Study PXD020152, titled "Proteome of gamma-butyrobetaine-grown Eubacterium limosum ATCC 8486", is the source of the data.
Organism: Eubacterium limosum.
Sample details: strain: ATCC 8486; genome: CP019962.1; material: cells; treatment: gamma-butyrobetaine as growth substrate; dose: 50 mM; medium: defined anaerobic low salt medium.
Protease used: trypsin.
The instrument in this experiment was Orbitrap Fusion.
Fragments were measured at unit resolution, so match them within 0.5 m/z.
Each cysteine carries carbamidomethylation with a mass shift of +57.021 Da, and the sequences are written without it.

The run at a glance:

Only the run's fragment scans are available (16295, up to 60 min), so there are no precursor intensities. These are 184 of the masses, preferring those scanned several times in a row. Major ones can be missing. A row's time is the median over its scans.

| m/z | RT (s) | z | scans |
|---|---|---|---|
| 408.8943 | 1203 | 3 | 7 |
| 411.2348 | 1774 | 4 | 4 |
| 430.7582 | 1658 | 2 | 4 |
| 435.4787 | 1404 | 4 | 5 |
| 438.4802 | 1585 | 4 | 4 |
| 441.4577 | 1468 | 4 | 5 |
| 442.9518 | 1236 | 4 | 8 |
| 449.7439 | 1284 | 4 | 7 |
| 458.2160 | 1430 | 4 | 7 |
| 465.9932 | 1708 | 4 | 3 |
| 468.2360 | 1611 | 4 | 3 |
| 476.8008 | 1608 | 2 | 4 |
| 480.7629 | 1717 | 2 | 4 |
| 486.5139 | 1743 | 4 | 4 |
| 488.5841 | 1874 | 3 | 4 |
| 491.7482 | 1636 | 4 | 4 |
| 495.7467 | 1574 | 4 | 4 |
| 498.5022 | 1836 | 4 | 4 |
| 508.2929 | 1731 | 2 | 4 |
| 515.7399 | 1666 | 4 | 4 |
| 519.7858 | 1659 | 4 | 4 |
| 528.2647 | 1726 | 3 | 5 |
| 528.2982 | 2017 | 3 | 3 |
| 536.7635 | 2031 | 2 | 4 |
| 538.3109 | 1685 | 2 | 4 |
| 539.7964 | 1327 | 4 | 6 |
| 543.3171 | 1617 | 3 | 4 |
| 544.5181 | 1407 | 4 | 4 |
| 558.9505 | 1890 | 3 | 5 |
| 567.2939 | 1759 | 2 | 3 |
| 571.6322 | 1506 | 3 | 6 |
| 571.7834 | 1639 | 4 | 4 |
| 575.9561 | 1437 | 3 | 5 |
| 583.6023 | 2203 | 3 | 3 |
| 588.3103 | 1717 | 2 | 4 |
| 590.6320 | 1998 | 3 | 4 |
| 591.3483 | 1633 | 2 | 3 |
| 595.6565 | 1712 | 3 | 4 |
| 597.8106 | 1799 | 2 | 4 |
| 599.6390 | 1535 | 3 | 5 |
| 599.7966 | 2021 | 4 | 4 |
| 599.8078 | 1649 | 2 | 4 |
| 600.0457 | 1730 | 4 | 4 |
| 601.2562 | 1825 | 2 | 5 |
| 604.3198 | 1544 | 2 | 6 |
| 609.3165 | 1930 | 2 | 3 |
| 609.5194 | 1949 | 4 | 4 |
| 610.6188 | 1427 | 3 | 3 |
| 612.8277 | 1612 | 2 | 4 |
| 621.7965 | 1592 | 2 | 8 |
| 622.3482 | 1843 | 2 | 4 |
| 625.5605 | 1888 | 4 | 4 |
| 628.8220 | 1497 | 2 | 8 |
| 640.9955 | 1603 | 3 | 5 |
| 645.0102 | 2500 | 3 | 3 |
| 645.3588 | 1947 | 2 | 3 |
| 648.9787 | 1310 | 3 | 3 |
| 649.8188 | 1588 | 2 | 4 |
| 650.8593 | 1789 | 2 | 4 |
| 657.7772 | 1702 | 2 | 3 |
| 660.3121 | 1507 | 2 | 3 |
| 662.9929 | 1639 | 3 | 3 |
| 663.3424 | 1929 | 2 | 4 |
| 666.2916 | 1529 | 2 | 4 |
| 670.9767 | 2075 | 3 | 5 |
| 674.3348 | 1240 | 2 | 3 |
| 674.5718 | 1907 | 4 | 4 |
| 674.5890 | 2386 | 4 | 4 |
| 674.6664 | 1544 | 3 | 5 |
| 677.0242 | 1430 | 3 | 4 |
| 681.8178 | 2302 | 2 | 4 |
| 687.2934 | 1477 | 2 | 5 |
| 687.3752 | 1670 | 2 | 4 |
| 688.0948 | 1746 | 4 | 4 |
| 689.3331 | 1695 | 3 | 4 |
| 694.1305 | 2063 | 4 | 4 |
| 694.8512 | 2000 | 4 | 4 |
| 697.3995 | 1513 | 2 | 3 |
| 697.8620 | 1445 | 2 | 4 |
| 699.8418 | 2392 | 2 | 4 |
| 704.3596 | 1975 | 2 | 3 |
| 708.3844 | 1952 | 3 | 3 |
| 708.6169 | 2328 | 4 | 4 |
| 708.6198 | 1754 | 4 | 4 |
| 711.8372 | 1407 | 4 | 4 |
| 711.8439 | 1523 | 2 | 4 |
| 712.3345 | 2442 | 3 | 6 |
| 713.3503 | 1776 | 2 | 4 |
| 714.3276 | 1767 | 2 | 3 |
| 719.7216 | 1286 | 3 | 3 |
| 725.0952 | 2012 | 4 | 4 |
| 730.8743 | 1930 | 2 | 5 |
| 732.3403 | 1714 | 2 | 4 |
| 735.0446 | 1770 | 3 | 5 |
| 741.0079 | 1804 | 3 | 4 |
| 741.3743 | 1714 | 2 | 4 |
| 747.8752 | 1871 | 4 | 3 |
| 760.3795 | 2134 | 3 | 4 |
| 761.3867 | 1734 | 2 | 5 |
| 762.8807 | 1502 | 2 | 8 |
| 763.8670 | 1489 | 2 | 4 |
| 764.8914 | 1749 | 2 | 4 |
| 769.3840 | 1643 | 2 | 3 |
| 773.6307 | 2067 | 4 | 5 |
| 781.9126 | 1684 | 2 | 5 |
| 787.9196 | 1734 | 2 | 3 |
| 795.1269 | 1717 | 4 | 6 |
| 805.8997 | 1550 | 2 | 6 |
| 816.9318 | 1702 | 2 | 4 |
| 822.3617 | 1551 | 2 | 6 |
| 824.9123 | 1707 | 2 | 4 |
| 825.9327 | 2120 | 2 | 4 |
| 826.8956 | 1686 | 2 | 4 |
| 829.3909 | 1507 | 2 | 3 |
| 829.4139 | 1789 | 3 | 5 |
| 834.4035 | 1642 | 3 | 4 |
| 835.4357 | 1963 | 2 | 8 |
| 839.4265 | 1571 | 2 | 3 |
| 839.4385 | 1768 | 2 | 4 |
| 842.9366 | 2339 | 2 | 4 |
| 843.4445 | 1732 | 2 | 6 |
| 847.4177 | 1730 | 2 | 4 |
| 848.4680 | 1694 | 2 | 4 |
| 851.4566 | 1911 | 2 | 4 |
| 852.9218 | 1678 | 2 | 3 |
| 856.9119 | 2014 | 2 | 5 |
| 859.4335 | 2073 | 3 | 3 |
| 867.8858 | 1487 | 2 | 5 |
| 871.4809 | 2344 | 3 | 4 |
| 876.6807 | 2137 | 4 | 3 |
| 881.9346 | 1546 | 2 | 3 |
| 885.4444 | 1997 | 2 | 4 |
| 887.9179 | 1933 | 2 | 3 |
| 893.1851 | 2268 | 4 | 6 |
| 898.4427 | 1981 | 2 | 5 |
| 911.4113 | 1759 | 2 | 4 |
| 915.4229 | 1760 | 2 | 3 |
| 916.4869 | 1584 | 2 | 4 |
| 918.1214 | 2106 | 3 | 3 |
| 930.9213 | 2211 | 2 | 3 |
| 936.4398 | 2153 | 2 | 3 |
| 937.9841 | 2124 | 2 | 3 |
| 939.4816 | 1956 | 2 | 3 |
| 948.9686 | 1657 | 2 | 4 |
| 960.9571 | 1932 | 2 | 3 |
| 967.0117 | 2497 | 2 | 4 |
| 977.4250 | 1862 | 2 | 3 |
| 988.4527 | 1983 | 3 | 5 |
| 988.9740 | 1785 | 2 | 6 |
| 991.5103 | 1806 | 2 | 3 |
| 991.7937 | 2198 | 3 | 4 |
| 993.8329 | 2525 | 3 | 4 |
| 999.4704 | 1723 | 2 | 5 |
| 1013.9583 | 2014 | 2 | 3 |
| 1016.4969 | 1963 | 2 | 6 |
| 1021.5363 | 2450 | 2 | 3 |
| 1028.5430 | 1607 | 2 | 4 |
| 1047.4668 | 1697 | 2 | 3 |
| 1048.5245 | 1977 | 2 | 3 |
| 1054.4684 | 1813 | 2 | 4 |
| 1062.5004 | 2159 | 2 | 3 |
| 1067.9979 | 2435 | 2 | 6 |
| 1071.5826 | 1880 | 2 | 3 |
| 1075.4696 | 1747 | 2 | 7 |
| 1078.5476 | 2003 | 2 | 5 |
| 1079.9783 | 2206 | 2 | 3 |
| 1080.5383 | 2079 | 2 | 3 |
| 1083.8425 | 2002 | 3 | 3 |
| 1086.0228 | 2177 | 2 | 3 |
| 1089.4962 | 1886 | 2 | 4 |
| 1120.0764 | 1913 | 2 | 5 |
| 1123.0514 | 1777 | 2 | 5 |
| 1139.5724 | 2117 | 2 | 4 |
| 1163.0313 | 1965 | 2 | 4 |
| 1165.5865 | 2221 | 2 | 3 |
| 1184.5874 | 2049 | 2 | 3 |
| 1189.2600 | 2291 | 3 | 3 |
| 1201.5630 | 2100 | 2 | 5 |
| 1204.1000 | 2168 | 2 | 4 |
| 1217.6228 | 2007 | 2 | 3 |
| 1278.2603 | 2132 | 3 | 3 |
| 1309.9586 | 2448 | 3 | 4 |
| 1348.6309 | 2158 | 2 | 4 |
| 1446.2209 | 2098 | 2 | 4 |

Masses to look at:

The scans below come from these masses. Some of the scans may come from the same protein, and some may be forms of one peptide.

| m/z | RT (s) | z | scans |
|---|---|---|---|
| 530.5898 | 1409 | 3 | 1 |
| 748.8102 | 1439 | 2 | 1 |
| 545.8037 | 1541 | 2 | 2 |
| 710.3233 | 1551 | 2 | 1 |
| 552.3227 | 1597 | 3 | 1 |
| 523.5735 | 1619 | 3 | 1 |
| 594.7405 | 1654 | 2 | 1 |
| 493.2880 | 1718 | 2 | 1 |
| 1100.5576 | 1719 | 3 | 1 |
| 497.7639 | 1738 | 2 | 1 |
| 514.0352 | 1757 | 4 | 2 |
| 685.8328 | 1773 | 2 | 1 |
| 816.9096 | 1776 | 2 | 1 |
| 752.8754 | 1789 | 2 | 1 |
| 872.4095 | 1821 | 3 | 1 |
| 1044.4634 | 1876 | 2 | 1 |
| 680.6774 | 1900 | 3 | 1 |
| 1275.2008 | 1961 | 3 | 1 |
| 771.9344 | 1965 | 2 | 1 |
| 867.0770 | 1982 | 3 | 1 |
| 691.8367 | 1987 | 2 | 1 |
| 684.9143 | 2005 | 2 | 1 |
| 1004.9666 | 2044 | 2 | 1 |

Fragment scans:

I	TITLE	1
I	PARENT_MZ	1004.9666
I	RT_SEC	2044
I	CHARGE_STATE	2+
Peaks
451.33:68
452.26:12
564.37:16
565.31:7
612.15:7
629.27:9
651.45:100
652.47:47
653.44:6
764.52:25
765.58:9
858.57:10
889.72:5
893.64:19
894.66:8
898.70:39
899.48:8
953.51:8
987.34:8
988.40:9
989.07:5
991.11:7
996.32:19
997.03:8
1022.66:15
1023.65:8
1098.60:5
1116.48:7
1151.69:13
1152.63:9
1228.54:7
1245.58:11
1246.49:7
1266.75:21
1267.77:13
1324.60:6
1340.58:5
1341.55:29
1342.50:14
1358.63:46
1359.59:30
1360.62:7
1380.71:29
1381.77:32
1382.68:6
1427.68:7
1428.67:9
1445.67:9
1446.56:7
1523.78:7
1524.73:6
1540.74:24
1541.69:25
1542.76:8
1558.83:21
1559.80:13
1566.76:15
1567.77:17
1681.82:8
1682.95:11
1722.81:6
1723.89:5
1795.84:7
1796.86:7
Candidates:
1. NVNDWNDEEEISIYLR, 0.99
Source protein: Citrate synthase (B2M23_17935, A0A1H0MUU0)
Identified fragments: 451.33 is y3, 452.26 is y3 iso1, 564.37 is y4, 565.31 is y4 iso1, 629.27 is b5, 651.45 is y5, 652.47 is y5 iso1, 764.52 is y6, 765.58 is y6 iso1, 858.57 is b7, 893.64 is y7, 894.66 is y7 iso1, 898.70 is y14²⁺, 987.34 is b8, 996.32 is precursor-H2O²⁺, 1022.66 is y8, 1023.65 is y8 iso1, 1098.60 is b9-H2O, 1116.48 is b9, 1151.69 is y9, 1152.63 is y9 iso1, 1228.54 is b10-NH3, 1245.58 is b10, 1246.49 is b10 iso1, 1266.75 is y10, 1267.77 is y10 iso1, 1340.58 is b11-H2O, 1341.55 is b11-NH3, 1342.50 is b11-NH3 iso1, 1358.63 is b11, 1359.59 is b11 iso1, 1380.71 is y11, 1427.68 is b12-H2O, 1428.67 is b12-NH3, 1445.67 is b12, 1446.56 is b12 iso1, 1540.74 is b13-H2O, 1541.69 is b13-NH3, 1542.76 is b13-NH3 iso1, 1558.83 is b13, 1559.80 is b13 iso1, 1566.76 is y12, 1567.77 is y12 iso1, 1681.82 is y13, 1795.84 is y14, 1796.86 is y14 iso1

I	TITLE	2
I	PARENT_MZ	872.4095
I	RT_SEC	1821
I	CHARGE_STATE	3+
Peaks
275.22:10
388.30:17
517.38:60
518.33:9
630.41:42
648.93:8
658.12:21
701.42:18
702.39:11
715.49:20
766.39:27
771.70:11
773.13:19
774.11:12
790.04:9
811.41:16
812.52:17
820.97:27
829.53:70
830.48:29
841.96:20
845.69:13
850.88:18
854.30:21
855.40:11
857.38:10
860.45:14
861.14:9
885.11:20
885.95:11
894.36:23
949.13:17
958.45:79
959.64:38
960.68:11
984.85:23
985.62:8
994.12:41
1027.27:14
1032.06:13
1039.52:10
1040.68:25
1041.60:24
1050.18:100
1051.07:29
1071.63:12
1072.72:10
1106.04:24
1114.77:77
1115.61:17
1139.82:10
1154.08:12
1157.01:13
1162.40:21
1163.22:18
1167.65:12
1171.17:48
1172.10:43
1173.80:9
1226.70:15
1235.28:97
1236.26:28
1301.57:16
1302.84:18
Candidates:
1. LTHDEGLSDAQM[Oxidation]DDIEQALEIQK, 0.99
Source protein: SipW-dependent-type signal peptide-containing protein (B2M23_09165, A0AAC9QU49)
Identified fragments: 275.22 is y2, 388.30 is y3, 517.38 is y4, 518.33 is y4 iso1, 630.41 is y5, 648.93 is b12-H2O²⁺, 658.12 is b12²⁺, 701.42 is y6, 715.49 is b13²⁺, 766.39 is b7, 773.13 is b14²⁺, 812.52 is y7-NH3, 829.53 is y7, 830.48 is y7 iso1, 885.11 is b16-H2O²⁺, 894.36 is b16²⁺, 949.13 is b17-H2O²⁺, 958.45 is y8, 959.64 is y8 iso1, 1039.52 is b10, 1050.18 is b19²⁺, 1071.63 is y9, 1114.77 is b20²⁺, 1167.65 is b11, 1171.17 is b21²⁺, 1235.28 is b22²⁺, 1301.57 is y11

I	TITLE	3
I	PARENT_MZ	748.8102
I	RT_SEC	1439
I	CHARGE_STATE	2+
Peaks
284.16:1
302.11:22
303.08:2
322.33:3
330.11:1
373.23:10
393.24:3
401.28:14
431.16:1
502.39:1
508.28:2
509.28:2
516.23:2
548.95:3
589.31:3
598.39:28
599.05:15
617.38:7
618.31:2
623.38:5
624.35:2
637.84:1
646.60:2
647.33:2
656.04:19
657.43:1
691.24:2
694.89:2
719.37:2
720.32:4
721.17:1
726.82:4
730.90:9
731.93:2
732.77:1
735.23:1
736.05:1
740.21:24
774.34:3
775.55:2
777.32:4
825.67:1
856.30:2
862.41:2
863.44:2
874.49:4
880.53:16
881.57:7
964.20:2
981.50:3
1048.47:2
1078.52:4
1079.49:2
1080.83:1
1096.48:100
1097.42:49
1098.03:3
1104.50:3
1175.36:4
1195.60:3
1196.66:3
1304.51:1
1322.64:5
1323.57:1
Candidates: unidentified

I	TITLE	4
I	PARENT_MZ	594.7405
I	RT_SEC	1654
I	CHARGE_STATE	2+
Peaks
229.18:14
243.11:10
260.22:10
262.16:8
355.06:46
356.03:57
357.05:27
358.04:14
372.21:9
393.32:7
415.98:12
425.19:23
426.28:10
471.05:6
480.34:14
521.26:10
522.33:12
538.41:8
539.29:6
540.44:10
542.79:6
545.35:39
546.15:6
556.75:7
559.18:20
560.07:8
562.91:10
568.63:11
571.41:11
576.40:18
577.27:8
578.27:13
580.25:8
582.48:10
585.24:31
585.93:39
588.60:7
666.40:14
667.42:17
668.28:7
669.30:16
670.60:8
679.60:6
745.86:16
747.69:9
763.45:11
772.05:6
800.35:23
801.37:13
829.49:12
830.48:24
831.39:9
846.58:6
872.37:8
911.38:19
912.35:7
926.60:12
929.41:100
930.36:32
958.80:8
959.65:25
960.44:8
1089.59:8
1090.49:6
Candidates:
1. VCEMFEDMK, 0.99
Source protein: Citrate synthase (B2M23_17935, A0A1H0MUU0)
Identified fragments: 260.22 is b2 or y2-H2O, 393.32 is y3, 522.33 is y4, 545.35 is y8²⁺, 585.93 is precursor-H2O²⁺, 667.42 is b5, 668.28 is b5 iso1, 669.30 is y5, 800.35 is y6, 801.37 is y6 iso1, 911.38 is b7, 929.41 is y7, 930.36 is y7 iso1

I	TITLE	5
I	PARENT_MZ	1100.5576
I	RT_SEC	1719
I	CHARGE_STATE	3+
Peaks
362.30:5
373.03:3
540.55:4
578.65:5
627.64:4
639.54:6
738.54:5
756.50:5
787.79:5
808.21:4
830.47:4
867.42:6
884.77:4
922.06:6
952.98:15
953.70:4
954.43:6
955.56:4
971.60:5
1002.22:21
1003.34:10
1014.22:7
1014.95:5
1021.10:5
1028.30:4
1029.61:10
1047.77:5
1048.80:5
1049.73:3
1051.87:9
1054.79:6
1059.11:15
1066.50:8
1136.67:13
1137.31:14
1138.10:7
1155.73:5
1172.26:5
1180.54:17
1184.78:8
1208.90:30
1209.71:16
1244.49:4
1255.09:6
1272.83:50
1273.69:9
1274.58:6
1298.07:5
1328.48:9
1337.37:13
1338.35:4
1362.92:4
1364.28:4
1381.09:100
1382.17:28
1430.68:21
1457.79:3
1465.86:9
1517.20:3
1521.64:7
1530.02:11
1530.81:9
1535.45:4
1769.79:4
Candidates:
1. LQQAVSEGAGSGVIVTNDGYVVTNNHVIDGASK, 0.99
Source protein: Serine protease HtrA (B2M23_17165, A0AAC9QWW7)
Identified fragments: 362.30 is y4, 756.50 is b7, 867.42 is b9-NH3, 1002.22 is y19²⁺, 1028.30 is b11, 1136.67 is y22²⁺, 1155.73 is y11, 1180.54 is b24²⁺ or y23²⁺, 1184.78 is b13, 1208.90 is y24²⁺, 1272.83 is y26²⁺, 1328.48 is y27-H2O²⁺ or y27-NH3²⁺, 1337.37 is y27²⁺, 1381.09 is y28²⁺, 1430.68 is y29²⁺, 1465.86 is y30²⁺, 1530.02 is y31²⁺

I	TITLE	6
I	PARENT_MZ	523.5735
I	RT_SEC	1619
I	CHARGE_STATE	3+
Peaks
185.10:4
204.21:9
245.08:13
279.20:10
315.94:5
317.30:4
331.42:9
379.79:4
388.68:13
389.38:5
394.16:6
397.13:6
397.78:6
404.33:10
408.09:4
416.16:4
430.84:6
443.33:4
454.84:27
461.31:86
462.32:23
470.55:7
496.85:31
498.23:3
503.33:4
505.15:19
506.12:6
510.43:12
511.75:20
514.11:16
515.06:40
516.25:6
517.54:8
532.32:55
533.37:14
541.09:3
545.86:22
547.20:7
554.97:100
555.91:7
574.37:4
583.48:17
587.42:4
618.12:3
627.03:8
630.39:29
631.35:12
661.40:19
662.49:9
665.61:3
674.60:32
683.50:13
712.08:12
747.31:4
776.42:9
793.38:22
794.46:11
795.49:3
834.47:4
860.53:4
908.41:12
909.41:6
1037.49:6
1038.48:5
Candidates:
1. HFMVDYDEAGSIGK, 0.99
Source protein: Glycine--tRNA ligase (glyQS, A0AAC9QTM0)
Identified fragments: 204.21 is y2, 317.30 is y3, 331.42 is y7²⁺, 388.68 is y8²⁺, 404.33 is y4, 416.16 is b3, 443.33 is y5-H2O, 454.84 is b7²⁺, 461.31 is y5, 462.32 is y5 iso1, 510.43 is b8-H2O²⁺, 532.32 is y6, 533.37 is y6 iso1, 545.86 is b9-H2O²⁺, 554.97 is b9²⁺, 583.48 is b10²⁺, 627.03 is b11²⁺, 630.39 is b5, 631.35 is b5 iso1, 661.40 is y7, 662.49 is y7 iso1, 674.60 is b12-H2O²⁺, 683.50 is b12²⁺, 712.08 is b13²⁺, 776.42 is y8, 793.38 is b6, 794.46 is b6 iso1, 908.41 is b7, 909.41 is b7 iso1

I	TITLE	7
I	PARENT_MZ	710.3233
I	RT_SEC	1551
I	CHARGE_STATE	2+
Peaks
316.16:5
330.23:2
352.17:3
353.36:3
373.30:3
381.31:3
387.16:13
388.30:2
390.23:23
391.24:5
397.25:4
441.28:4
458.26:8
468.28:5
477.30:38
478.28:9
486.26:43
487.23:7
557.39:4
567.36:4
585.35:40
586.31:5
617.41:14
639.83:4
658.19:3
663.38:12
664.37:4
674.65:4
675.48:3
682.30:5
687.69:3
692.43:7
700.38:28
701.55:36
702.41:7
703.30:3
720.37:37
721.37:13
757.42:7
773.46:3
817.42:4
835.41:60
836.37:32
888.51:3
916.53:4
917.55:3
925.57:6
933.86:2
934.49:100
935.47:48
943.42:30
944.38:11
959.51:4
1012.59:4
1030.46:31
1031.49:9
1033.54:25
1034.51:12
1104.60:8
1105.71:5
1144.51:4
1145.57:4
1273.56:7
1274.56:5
Candidates:
1. GEEAVVDGWSNEK, 0.99
Source protein: Glycine--tRNA ligase (glyQS, A0AAC9QTM0)
Identified fragments: 316.16 is b3, 373.30 is y3-NH3, 387.16 is b4, 388.30 is b4 iso1, 390.23 is y3, 391.24 is y3 iso1, 458.26 is a5, 468.28 is b5-H2O, 477.30 is y4, 478.28 is y4 iso1, 486.26 is b5, 487.23 is b5 iso1, 557.39 is a6, 567.36 is b6-H2O, 585.35 is b6, 586.31 is b6 iso1, 617.41 is y11²⁺, 663.38 is y5, 664.37 is y5 iso1, 682.30 is b7-H2O, 700.38 is b7, 701.55 is precursor-H2O²⁺, 720.37 is y6, 721.37 is y6 iso1, 757.42 is b8, 817.42 is y7-H2O, 835.41 is y7, 836.37 is y7 iso1, 916.53 is y8-H2O, 917.55 is y8-H2O iso1, 925.57 is b9-H2O, 934.49 is y8, 935.47 is y8 iso1, 943.42 is b9, 944.38 is b9 iso1, 1012.59 is b10-H2O, 1030.46 is b10, 1031.49 is b10 iso1, 1033.54 is y9, 1034.51 is y9 iso1, 1104.60 is y10, 1105.71 is y10 iso1, 1144.51 is b11, 1273.56 is b12, 1274.56 is b12 iso1

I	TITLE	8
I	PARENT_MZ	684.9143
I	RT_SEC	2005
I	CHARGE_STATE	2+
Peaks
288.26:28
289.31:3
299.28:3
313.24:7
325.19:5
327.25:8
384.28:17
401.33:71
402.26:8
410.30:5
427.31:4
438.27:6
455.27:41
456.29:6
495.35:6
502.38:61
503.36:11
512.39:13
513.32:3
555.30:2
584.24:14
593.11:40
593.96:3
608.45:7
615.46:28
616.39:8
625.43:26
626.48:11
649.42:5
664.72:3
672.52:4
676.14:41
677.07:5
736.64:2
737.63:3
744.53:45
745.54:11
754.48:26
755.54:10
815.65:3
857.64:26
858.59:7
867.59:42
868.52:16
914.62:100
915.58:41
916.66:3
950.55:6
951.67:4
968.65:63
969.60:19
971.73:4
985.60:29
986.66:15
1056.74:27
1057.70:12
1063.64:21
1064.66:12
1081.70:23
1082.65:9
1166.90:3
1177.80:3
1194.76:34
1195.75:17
Candidates:
1. ALQAAGLEITLIR, 0.99
Source protein: Small ribosomal subunit protein uS11 (rpsK, A0A0U3FSK0)
Identified fragments: 288.26 is y2, 313.24 is b3, 384.28 is b4, 401.33 is y3, 402.26 is y3 iso1, 427.31 is a5, 438.27 is b5-NH3, 455.27 is b5, 456.29 is b5 iso1, 495.35 is b6-NH3, 502.38 is y4, 503.36 is y4 iso1, 512.39 is b6, 513.32 is b6 iso1, 593.11 is y11²⁺, 608.45 is b7-NH3, 615.46 is y5, 616.39 is y5 iso1, 625.43 is b7, 626.48 is b7 iso1, 649.42 is y12²⁺, 676.14 is precursor-H2O²⁺, 744.53 is y6, 745.54 is y6 iso1, 754.48 is b8, 755.54 is b8 iso1, 857.64 is y7, 858.59 is y7 iso1, 867.59 is b9, 868.52 is b9 iso1, 914.62 is y8, 915.58 is y8 iso1, 950.55 is b10-H2O, 968.65 is b10, 969.60 is b10 iso1, 985.60 is y9, 986.66 is y9 iso1, 1056.74 is y10, 1057.70 is y10 iso1, 1063.64 is b11-H2O, 1081.70 is b11, 1082.65 is b11 iso1, 1177.80 is b12-NH3, 1194.76 is b12, 1195.75 is b12 iso1

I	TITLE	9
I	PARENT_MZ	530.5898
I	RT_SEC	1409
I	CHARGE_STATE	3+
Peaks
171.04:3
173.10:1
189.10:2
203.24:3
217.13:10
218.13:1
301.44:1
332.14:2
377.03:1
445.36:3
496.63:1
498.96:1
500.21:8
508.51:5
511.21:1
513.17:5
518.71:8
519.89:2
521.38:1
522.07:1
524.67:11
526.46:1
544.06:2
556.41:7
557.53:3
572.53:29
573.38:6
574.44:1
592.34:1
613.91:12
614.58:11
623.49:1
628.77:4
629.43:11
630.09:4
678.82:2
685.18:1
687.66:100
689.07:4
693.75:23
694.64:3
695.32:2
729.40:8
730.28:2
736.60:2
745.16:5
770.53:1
Candidates:
1. TDFDLTQHQNVSGK, 0.99
Source protein: Glycine--tRNA ligase (glyQS, A0AAC9QTM0)
Identified fragments: 189.10 is a2, 217.13 is b2, 500.21 is y9²⁺, 524.67 is precursor-H2O³⁺, 556.41 is y10²⁺, 613.91 is y11²⁺, 687.66 is y12²⁺, 693.75 is b12²⁺, 745.16 is y13²⁺

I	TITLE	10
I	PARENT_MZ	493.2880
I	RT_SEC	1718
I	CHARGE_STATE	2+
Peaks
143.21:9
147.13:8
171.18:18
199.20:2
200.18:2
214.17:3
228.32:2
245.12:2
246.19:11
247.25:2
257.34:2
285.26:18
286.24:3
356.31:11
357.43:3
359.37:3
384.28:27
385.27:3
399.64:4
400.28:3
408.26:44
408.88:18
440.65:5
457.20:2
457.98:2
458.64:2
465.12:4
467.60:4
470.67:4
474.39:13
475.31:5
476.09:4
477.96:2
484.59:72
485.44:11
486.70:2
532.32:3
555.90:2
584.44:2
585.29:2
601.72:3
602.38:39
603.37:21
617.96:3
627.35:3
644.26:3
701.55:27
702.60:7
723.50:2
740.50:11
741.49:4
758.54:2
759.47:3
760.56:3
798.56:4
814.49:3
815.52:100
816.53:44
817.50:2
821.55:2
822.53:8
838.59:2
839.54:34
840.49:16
Candidates:
1. GINVQDLVK, 0.99
Source protein: Citrate synthase (B2M23_17935, A0A1H0MUU0)
Identified fragments: 143.21 is a2, 147.13 is y1, 171.18 is b2, 246.19 is y2, 285.26 is b3, 356.31 is a4, 359.37 is y3, 384.28 is b4, 385.27 is b4 iso1, 408.26 is y7²⁺, 474.39 is y4, 475.31 is y4 iso1, 484.59 is precursor-H2O²⁺, 584.44 is y5-H2O, 585.29 is y5-NH3, 602.38 is y5, 627.35 is b6, 701.55 is y6, 702.60 is y6 iso1, 740.50 is b7, 741.49 is b7 iso1, 798.56 is y7-NH3, 815.52 is y7, 816.53 is y7 iso1, 821.55 is b8-H2O, 822.53 is b8-NH3, 839.54 is b8, 840.49 is b8 iso1

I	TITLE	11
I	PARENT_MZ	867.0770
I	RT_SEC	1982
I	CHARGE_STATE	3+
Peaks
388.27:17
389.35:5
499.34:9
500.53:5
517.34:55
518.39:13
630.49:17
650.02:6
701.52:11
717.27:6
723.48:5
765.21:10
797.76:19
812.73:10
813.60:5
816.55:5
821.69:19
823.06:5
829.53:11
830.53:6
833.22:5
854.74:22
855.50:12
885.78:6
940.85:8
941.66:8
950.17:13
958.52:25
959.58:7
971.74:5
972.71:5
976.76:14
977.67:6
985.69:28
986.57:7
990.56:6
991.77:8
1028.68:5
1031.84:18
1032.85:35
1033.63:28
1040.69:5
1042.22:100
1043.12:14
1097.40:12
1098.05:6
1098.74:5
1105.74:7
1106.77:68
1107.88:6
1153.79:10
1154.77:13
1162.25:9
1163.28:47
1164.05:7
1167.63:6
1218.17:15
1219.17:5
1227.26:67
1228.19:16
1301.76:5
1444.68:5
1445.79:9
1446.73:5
Against scan 2, this peptide measures about 16.00 Da lighter. Shared peaks include scan 2's b11, y3, y4, y5, y6, y7, y8 and y11. Moved by the same mass, divided by the ion's charge: that scan's b12²⁺ to 650.02, b14²⁺ to 765.21, b19²⁺ to 1042.22, b20²⁺ to 1106.77, b21²⁺ to 1163.28.
Candidates:
1. LTHDEGLSDAQMDDIEQALEIQK, 0.99
Source protein: SipW-dependent-type signal peptide-containing protein (B2M23_09165, A0AAC9QU49)
Identified fragments: 388.27 is y3, 389.35 is y3 iso1, 499.34 is y4-H2O, 517.34 is y4, 518.39 is y4 iso1, 630.49 is y5, 650.02 is b12²⁺, 701.52 is y6, 765.21 is b14²⁺, 816.55 is y14²⁺, 821.69 is b15²⁺, 829.53 is y7, 830.53 is y7 iso1, 950.17 is b17²⁺, 958.52 is y8, 959.58 is y8 iso1, 985.69 is b18²⁺, 1032.85 is b19-H2O²⁺, 1042.22 is b19²⁺, 1106.77 is b20²⁺, 1163.28 is b21²⁺, 1167.63 is b11, 1218.17 is b22-H2O²⁺, 1227.26 is b22²⁺, 1301.76 is y11

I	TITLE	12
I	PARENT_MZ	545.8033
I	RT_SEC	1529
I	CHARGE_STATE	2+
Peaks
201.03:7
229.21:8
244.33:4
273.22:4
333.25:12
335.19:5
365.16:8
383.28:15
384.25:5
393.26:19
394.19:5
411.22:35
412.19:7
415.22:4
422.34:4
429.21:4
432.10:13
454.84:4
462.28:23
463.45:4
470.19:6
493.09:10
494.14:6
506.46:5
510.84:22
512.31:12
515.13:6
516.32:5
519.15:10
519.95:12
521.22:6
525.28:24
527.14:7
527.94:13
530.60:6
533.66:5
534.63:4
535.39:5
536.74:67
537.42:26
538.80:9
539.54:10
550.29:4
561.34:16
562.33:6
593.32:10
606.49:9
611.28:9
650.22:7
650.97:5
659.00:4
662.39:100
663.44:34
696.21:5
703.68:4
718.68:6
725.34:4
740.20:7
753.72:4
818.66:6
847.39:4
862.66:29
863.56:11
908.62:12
Candidates:
1. EVSITVESVK, 0.99
Source protein: choloylglycine hydrolase (B2M23_16225, A0AAC9QWC4)
Identified fragments: 229.21 is b2 or y2-NH3, 333.25 is y3, 411.22 is b4-H2O, 429.21 is b4, 462.28 is y4, 463.45 is y4 iso1, 512.31 is b5-H2O, 536.74 is precursor-H2O²⁺, 561.34 is y5, 562.33 is y5 iso1, 611.28 is b6-H2O, 662.39 is y6, 663.44 is y6 iso1

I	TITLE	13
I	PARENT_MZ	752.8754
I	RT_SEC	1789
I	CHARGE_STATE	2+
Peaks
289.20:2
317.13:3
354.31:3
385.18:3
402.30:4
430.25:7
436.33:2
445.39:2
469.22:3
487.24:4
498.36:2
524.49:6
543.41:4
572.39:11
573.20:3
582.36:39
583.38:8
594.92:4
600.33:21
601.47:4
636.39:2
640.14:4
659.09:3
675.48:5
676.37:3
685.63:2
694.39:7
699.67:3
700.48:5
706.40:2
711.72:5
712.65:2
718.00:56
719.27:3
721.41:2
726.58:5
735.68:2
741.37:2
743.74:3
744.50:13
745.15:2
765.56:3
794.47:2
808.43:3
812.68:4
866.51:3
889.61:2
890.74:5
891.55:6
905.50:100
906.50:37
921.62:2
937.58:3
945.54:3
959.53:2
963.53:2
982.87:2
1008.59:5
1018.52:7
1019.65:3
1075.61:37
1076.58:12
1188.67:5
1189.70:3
Candidates:
1. GMGAIGLPGDLSSSSR, 0.98
Source protein: choloylglycine hydrolase (B2M23_16225, A0AAC9QWC4)
Identified fragments: 289.20 is a4, 317.13 is b4, 402.30 is a5, 430.25 is b5, 436.33 is y4, 469.22 is b6-H2O, 487.24 is b6, 572.39 is a7, 582.36 is b7-H2O, 583.38 is b7-H2O iso1, 594.92 is y12²⁺, 600.33 is b7, 601.47 is b7 iso1, 636.39 is y6, 808.43 is y8, 905.50 is y9, 906.50 is y9 iso1, 1018.52 is y10, 1019.65 is y10 iso1, 1075.61 is y11, 1076.58 is y11 iso1, 1188.67 is y12, 1189.70 is y12 iso1

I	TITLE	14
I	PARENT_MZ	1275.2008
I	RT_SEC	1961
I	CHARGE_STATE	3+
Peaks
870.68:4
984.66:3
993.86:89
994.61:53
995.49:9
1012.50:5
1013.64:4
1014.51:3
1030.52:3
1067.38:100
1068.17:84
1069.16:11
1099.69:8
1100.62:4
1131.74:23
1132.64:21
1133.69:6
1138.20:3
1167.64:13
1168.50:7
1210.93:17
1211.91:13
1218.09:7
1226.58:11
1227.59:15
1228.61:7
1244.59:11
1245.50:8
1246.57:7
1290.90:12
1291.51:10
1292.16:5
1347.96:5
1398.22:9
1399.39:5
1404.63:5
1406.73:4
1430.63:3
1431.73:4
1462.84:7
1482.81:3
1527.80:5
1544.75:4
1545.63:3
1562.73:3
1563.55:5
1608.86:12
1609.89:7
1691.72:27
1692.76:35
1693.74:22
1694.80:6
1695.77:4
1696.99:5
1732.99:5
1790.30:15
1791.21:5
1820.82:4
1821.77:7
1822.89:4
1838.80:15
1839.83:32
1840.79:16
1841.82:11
Candidates:
1. CGEYVYEETICSAEFPQGCIDSESPKPDAAADVE, 0.90
Source protein: Uncharacterized protein (B2M23_10475, A0AAC9QUH8)
Identified fragments: 993.86 is y19²⁺, 1030.52 is b8, 1067.38 is y20²⁺, 1099.69 is y11, 1100.62 is y11 iso1, 1131.74 is y21²⁺, 1210.93 is y23²⁺, 1226.58 is b10-H2O, 1244.59 is b10, 1245.50 is b10 iso1, 1290.90 is y24²⁺, 1404.63 is b11, 1406.73 is b24²⁺, 1430.63 is y14, 1544.75 is b13-H2O, 1545.63 is b13-H2O iso1, 1562.73 is b13, 1691.72 is b14, 1692.76 is b14 iso1, 1820.82 is b15-H2O, 1838.80 is b15 or b33²⁺

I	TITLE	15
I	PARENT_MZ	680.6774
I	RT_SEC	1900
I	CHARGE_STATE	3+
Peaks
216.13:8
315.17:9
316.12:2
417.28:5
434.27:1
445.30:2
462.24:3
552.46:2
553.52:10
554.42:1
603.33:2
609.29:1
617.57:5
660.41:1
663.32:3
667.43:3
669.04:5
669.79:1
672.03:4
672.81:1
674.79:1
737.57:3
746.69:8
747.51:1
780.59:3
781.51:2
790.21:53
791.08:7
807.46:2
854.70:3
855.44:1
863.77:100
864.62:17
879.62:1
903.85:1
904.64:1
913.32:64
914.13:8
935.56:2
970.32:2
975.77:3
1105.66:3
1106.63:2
Candidates:
1. TNVFSEEKPEVLDYIEK, 0.99
Source protein: Citrate synthase (B2M23_17935, A0A1H0MUU0)
Identified fragments: 216.13 is b2, 315.17 is b3, 445.30 is b4-NH3, 462.24 is b4, 552.46 is y4, 553.52 is y9²⁺, 617.57 is y10²⁺, 667.43 is y5, 737.57 is y12-H2O²⁺, 746.69 is y12²⁺, 780.59 is y6, 781.51 is y6 iso1, 790.21 is y13²⁺, 854.70 is y14-H2O²⁺, 863.77 is y14²⁺, 913.32 is y15²⁺, 935.56 is b8, 1105.66 is y9, 1106.63 is y9 iso1

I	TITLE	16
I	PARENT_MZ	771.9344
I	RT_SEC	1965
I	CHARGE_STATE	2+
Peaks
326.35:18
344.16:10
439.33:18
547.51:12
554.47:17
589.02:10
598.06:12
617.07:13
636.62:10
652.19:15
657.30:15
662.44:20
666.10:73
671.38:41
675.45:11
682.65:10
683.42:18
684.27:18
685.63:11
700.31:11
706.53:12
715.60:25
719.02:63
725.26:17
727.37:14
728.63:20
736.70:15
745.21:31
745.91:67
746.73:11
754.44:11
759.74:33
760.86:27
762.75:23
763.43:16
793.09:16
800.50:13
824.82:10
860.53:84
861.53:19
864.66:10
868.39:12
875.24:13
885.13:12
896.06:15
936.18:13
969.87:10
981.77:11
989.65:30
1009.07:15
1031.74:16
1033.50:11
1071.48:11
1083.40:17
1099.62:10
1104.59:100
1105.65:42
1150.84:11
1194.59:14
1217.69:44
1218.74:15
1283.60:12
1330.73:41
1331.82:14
Candidates:
1. VLLLDEPTSSLDLK, 0.99
Source protein: ABC transporter ATP-binding protein (PTZ04_09180, A0ABT5UNB8)
Identified fragments: 326.35 is b3, 439.33 is b4, 554.47 is b5, 662.44 is y6, 666.10 is y12²⁺, 683.42 is b6, 763.43 is y7, 860.53 is y8, 861.53 is y8 iso1, 989.65 is y9, 1104.59 is y10, 1105.65 is y10 iso1, 1217.69 is y11, 1218.74 is y11 iso1, 1283.60 is b12, 1330.73 is y12, 1331.82 is y12 iso1

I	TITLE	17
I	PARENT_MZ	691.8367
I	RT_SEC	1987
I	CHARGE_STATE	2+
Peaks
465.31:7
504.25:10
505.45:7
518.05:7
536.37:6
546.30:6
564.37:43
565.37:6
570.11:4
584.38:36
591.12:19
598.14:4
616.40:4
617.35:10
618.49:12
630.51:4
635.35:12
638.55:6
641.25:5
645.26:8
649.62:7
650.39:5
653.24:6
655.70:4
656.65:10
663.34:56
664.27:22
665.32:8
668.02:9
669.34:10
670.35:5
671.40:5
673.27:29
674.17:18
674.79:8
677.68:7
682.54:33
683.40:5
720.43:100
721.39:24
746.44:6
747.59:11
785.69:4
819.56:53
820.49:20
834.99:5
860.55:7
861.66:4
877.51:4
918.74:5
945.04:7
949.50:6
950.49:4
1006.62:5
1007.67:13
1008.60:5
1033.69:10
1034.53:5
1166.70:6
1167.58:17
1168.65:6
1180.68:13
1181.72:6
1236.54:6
Candidates:
1. AMFDVVPEEAFK, 0.99
Source protein: Uncharacterized protein (B2M23_02910, A0AAC9QRY5)
Identified fragments: 465.31 is b4, 536.37 is a5, 546.30 is b5-H2O, 564.37 is b5, 565.37 is b5 iso1, 591.12 is y10²⁺, 656.65 is y11²⁺, 663.34 is b6, 664.27 is b6 iso1, 682.54 is precursor-H2O²⁺, 720.43 is y6, 721.39 is y6 iso1, 819.56 is y7, 820.49 is y7 iso1, 1033.69 is y9, 1034.53 is y9 iso1, 1180.68 is y10, 1181.72 is y10 iso1

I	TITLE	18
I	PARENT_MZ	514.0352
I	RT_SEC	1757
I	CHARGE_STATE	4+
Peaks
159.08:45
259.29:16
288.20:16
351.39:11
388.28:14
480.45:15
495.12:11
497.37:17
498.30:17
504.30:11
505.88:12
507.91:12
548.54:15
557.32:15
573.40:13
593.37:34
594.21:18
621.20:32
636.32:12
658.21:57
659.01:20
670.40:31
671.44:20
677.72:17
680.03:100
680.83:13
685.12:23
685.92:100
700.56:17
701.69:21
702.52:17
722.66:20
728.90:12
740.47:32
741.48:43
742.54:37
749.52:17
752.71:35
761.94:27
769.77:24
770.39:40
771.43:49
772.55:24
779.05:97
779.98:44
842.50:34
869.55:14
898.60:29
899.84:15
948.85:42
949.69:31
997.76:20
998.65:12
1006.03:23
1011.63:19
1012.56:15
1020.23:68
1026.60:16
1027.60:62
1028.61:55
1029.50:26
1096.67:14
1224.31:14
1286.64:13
Candidates: unknown

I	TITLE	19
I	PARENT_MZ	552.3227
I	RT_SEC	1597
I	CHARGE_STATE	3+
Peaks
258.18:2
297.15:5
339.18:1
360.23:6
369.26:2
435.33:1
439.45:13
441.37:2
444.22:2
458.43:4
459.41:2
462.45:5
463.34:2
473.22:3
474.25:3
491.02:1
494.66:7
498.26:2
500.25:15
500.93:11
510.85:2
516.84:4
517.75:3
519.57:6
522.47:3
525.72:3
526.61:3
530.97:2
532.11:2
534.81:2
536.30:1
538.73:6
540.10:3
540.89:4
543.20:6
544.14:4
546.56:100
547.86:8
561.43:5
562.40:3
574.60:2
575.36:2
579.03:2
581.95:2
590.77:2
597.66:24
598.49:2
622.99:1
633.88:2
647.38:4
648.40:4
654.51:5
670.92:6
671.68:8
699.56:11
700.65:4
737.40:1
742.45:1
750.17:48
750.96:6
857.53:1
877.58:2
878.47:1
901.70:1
Candidates:
1. GVTGFVGPASKPVPLTK, 0.99
Source protein: Transcription termination/antitermination protein NusG (nusG, A0AAC9QTX5)
Identified fragments: 458.43 is y4, 519.57 is y10²⁺, 546.56 is precursor-H2O³⁺, 547.86 is y11²⁺, 561.43 is b6, 597.66 is y12²⁺, 654.51 is y6, 670.92 is y13²⁺, 699.56 is y14²⁺, 750.17 is y15²⁺

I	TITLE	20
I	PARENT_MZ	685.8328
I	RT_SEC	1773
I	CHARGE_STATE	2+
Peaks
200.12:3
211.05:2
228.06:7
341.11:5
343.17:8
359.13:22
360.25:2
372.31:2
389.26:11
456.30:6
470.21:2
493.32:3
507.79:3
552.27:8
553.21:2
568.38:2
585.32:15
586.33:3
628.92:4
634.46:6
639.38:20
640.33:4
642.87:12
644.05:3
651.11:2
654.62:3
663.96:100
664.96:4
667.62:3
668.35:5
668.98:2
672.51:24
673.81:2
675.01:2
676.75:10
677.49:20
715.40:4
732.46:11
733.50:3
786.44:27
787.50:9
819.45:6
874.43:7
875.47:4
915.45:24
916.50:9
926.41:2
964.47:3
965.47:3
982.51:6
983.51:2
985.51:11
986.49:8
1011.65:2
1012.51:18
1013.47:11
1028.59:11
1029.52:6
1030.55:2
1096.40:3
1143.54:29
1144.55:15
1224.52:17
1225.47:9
Candidates:
1. NLDLEFSYNQK, 0.99
Source protein: choloylglycine hydrolase (B2M23_16225, A0AAC9QWC4)
Identified fragments: 200.12 is a2, 211.05 is b2-NH3, 228.06 is b2, 343.17 is b3, 372.31 is y3-NH3, 389.26 is y3, 456.30 is b4, 552.27 is y4, 553.21 is y4 iso1, 568.38 is b5-NH3, 585.32 is b5, 586.33 is b5 iso1, 628.92 is y10²⁺, 639.38 is y5, 640.33 is y5 iso1, 676.75 is precursor-H2O²⁺, 715.40 is b6-NH3, 732.46 is b6, 733.50 is b6 iso1, 786.44 is y6, 787.50 is y6 iso1, 819.45 is b7, 915.45 is y7, 916.50 is y7 iso1, 964.47 is b8-H2O, 965.47 is b8-NH3, 982.51 is b8, 983.51 is b8 iso1, 1028.59 is y8, 1029.52 is y8 iso1, 1096.40 is b9, 1143.54 is y9, 1144.55 is y9 iso1, 1224.52 is b10, 1225.47 is b10 iso1

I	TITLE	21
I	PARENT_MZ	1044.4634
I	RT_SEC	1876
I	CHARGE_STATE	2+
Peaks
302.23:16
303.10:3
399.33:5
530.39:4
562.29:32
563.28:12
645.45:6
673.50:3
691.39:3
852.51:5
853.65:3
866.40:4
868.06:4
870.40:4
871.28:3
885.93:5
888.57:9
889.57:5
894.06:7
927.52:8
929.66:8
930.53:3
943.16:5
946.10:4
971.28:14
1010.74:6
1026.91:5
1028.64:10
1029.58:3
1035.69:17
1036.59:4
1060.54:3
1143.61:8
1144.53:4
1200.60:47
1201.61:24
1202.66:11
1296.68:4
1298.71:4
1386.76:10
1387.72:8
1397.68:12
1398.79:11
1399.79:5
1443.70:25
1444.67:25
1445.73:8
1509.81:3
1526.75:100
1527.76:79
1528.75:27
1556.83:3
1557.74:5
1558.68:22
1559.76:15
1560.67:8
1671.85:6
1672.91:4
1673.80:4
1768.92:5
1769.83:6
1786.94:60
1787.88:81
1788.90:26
Candidates:
1. TESVIDGWGDTHVEPYPGE, 0.99
Source protein: SipW-dependent-type signal peptide-containing protein (B2M23_09165, A0AAC9QU49)
Identified fragments: 302.23 is y3, 399.33 is b4-H2O, 530.39 is b5, 562.29 is y5, 563.28 is y5 iso1, 645.45 is b6, 673.50 is y6-H2O, 691.39 is y6, 870.40 is b8-H2O, 871.28 is b8-H2O iso1, 885.93 is y16²⁺, 888.57 is b8, 889.57 is b8 iso1, 894.06 is b16²⁺, 929.66 is y17²⁺, 971.28 is b18²⁺, 1028.64 is y9, 1029.58 is y9 iso1, 1035.69 is precursor-H2O²⁺, 1060.54 is b10, 1143.61 is y10, 1144.53 is y10 iso1, 1200.60 is y11, 1201.61 is y11 iso1, 1298.71 is b12, 1386.76 is y12, 1387.72 is y12 iso1, 1397.68 is b13, 1398.79 is b13 iso1, 1443.70 is y13, 1444.67 is y13 iso1, 1526.75 is b14, 1527.76 is b14 iso1, 1558.68 is y14, 1559.76 is y14 iso1, 1671.85 is y15, 1672.91 is y15 iso1, 1768.92 is b16-H2O, 1769.83 is b16-NH3, 1786.94 is b16, 1787.88 is b16 iso1

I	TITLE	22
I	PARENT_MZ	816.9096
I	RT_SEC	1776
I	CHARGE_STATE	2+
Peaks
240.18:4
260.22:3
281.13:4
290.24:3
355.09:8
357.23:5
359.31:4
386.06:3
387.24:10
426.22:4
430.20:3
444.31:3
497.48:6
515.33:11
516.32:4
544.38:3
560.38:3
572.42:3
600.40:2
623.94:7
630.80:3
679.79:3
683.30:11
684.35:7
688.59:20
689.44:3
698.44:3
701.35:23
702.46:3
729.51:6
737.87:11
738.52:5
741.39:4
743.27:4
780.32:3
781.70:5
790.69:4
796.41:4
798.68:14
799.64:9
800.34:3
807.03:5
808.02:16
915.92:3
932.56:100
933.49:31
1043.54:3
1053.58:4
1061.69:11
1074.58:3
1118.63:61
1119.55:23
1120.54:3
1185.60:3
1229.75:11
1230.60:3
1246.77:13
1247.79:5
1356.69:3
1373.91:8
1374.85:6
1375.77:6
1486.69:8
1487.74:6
Candidates:
1. ASVEQGEPFEEAVLK, 0.99
Source protein: Type II secretion system protein GspF domain-containing protein (B2M23_01660, A0AAC9W1X9)
Identified fragments: 240.18 is b3-H2O, 260.22 is y2, 387.24 is b4, 515.33 is b5, 516.32 is b5 iso1, 544.38 is a6, 572.42 is b6, 623.94 is y11²⁺, 683.30 is b7-H2O, 688.59 is y6 or y12²⁺, 701.35 is b7, 702.46 is b7 iso1, 737.87 is y13²⁺, 808.02 is precursor-H2O²⁺, 932.56 is y8, 933.49 is y8 iso1, 1043.54 is y9-H2O, 1061.69 is y9, 1074.58 is b10, 1118.63 is y10, 1119.55 is y10 iso1, 1185.60 is b11-H2O, 1229.75 is y11-NH3, 1230.60 is y11-NH3 iso1, 1246.77 is y11, 1247.79 is y11 iso1, 1356.69 is b13-NH3, 1375.77 is y12, 1486.69 is b14, 1487.74 is b14 iso1

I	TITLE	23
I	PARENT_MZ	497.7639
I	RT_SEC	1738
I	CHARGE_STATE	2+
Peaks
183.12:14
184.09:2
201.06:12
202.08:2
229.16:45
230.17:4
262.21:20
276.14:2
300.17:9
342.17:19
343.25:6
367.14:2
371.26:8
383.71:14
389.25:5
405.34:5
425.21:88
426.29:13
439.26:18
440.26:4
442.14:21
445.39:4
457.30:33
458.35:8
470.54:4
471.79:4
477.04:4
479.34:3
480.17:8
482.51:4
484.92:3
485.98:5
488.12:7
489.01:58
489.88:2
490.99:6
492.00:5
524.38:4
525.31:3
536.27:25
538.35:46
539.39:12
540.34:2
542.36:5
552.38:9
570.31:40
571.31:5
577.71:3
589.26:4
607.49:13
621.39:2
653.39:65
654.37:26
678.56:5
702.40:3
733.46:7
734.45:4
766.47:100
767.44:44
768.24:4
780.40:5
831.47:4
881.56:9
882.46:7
Candidates:
1. LDLDIYSR, 0.99
Source protein: choloylglycine hydrolase (B2M23_16225, A0AAC9QWC4)
Identified fragments: 201.06 is a2, 229.16 is b2, 262.21 is y2, 342.17 is b3, 383.71 is y6²⁺, 425.21 is y3, 426.29 is y3 iso1, 439.26 is b4-H2O, 440.26 is b4-H2O iso1, 457.30 is b4, 458.35 is b4 iso1, 489.01 is precursor-H2O²⁺, 538.35 is y4, 539.39 is y4 iso1, 542.36 is a5, 552.38 is b5-H2O, 570.31 is b5, 571.31 is b5 iso1, 653.39 is y5, 654.37 is y5 iso1, 733.46 is b6, 734.45 is b6 iso1, 766.47 is y6, 767.44 is y6 iso1, 881.56 is y7

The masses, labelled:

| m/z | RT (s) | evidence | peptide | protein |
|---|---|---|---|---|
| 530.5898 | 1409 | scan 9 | TDFDLTQHQNVSGK | glyQS |
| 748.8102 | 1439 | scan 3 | unknown | - |
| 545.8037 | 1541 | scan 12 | EVSITVESVK | choloylglycine hydrolase (A0AAC9QWC4) |
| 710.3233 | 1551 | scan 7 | GEEAVVDGWSNEK | glyQS |
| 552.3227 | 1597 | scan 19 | GVTGFVGPASKPVPLTK | nusG |
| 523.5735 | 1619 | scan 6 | HFMVDYDEAGSIGK | glyQS |
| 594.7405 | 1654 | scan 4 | VCEMFEDMK | Citrate synthase (A0A1H0MUU0) |
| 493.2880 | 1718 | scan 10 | GINVQDLVK | Citrate synthase (A0A1H0MUU0) |
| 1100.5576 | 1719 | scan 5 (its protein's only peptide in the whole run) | LQQAVSEGAGSGVIVTNDGYVVTNNHVIDGASK | Serine protease HtrA (A0AAC9QWW7) (rests on one peptide) |
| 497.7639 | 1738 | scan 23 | LDLDIYSR | choloylglycine hydrolase (A0AAC9QWC4) |
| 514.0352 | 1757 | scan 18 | unknown | - |
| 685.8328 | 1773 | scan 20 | NLDLEFSYNQK | choloylglycine hydrolase (A0AAC9QWC4) |
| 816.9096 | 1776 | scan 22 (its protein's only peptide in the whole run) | ASVEQGEPFEEAVLK | Type II secretion system protein GspF domain-containing protein (A0AAC9W1X9) (rests on one peptide) |
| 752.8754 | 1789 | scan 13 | GMGAIGLPGDLSSSSR | choloylglycine hydrolase (A0AAC9QWC4) |
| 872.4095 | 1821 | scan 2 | LTHDEGLSDAQM[Oxidation]DDIEQALEIQK | SipW-dependent-type signal peptide-containing protein (A0AAC9QU49) |
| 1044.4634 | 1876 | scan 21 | TESVIDGWGDTHVEPYPGE | SipW-dependent-type signal peptide-containing protein (A0AAC9QU49) |
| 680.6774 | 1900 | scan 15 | TNVFSEEKPEVLDYIEK | Citrate synthase (A0A1H0MUU0) |
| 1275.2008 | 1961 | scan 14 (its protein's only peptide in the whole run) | CGEYVYEETICSAEFPQGCIDSESPKPDAAADVE | Uncharacterized protein (A0AAC9QUH8) (rests on one peptide) |
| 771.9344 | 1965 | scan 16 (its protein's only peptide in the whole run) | VLLLDEPTSSLDLK | ABC transporter ATP-binding protein (A0ABT5UNB8) (rests on one peptide) |
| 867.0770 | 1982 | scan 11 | LTHDEGLSDAQMDDIEQALEIQK | SipW-dependent-type signal peptide-containing protein (A0AAC9QU49) |
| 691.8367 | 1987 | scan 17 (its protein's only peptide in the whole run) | AMFDVVPEEAFK | Uncharacterized protein (A0AAC9QRY5) (rests on one peptide) |
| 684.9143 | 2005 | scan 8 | ALQAAGLEITLIR | rpsK |
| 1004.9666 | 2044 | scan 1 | NVNDWNDEEEISIYLR | Citrate synthase (A0A1H0MUU0) |

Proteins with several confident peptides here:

- Scans 1, 4, 10 and 15: 4 peptides of Citrate synthase (B2M23_17935, A0A1H0MUU0). These scans cover residues 2-18, 78-86, 287-295 and 297-312 of its 453 residues.
- Scans 2, 11 and 21: 2 peptides of SipW-dependent-type signal peptide-containing protein (B2M23_09165, A0AAC9QU49). These scans cover residues 83-105 and 168-186 of its 186 residues.
- Scans 6, 7 and 9: 3 peptides of Glycine--tRNA ligase (glyQS, A0AAC9QTM0). These scans cover residues 112-124, 297-310 and 394-407 of its 461 residues.
- Scans 12, 13, 20 and 23: 4 peptides of choloylglycine hydrolase (B2M23_16225, A0AAC9QWC4). These scans cover residues 17-27, 146-155 and 200-223 of its 325 residues.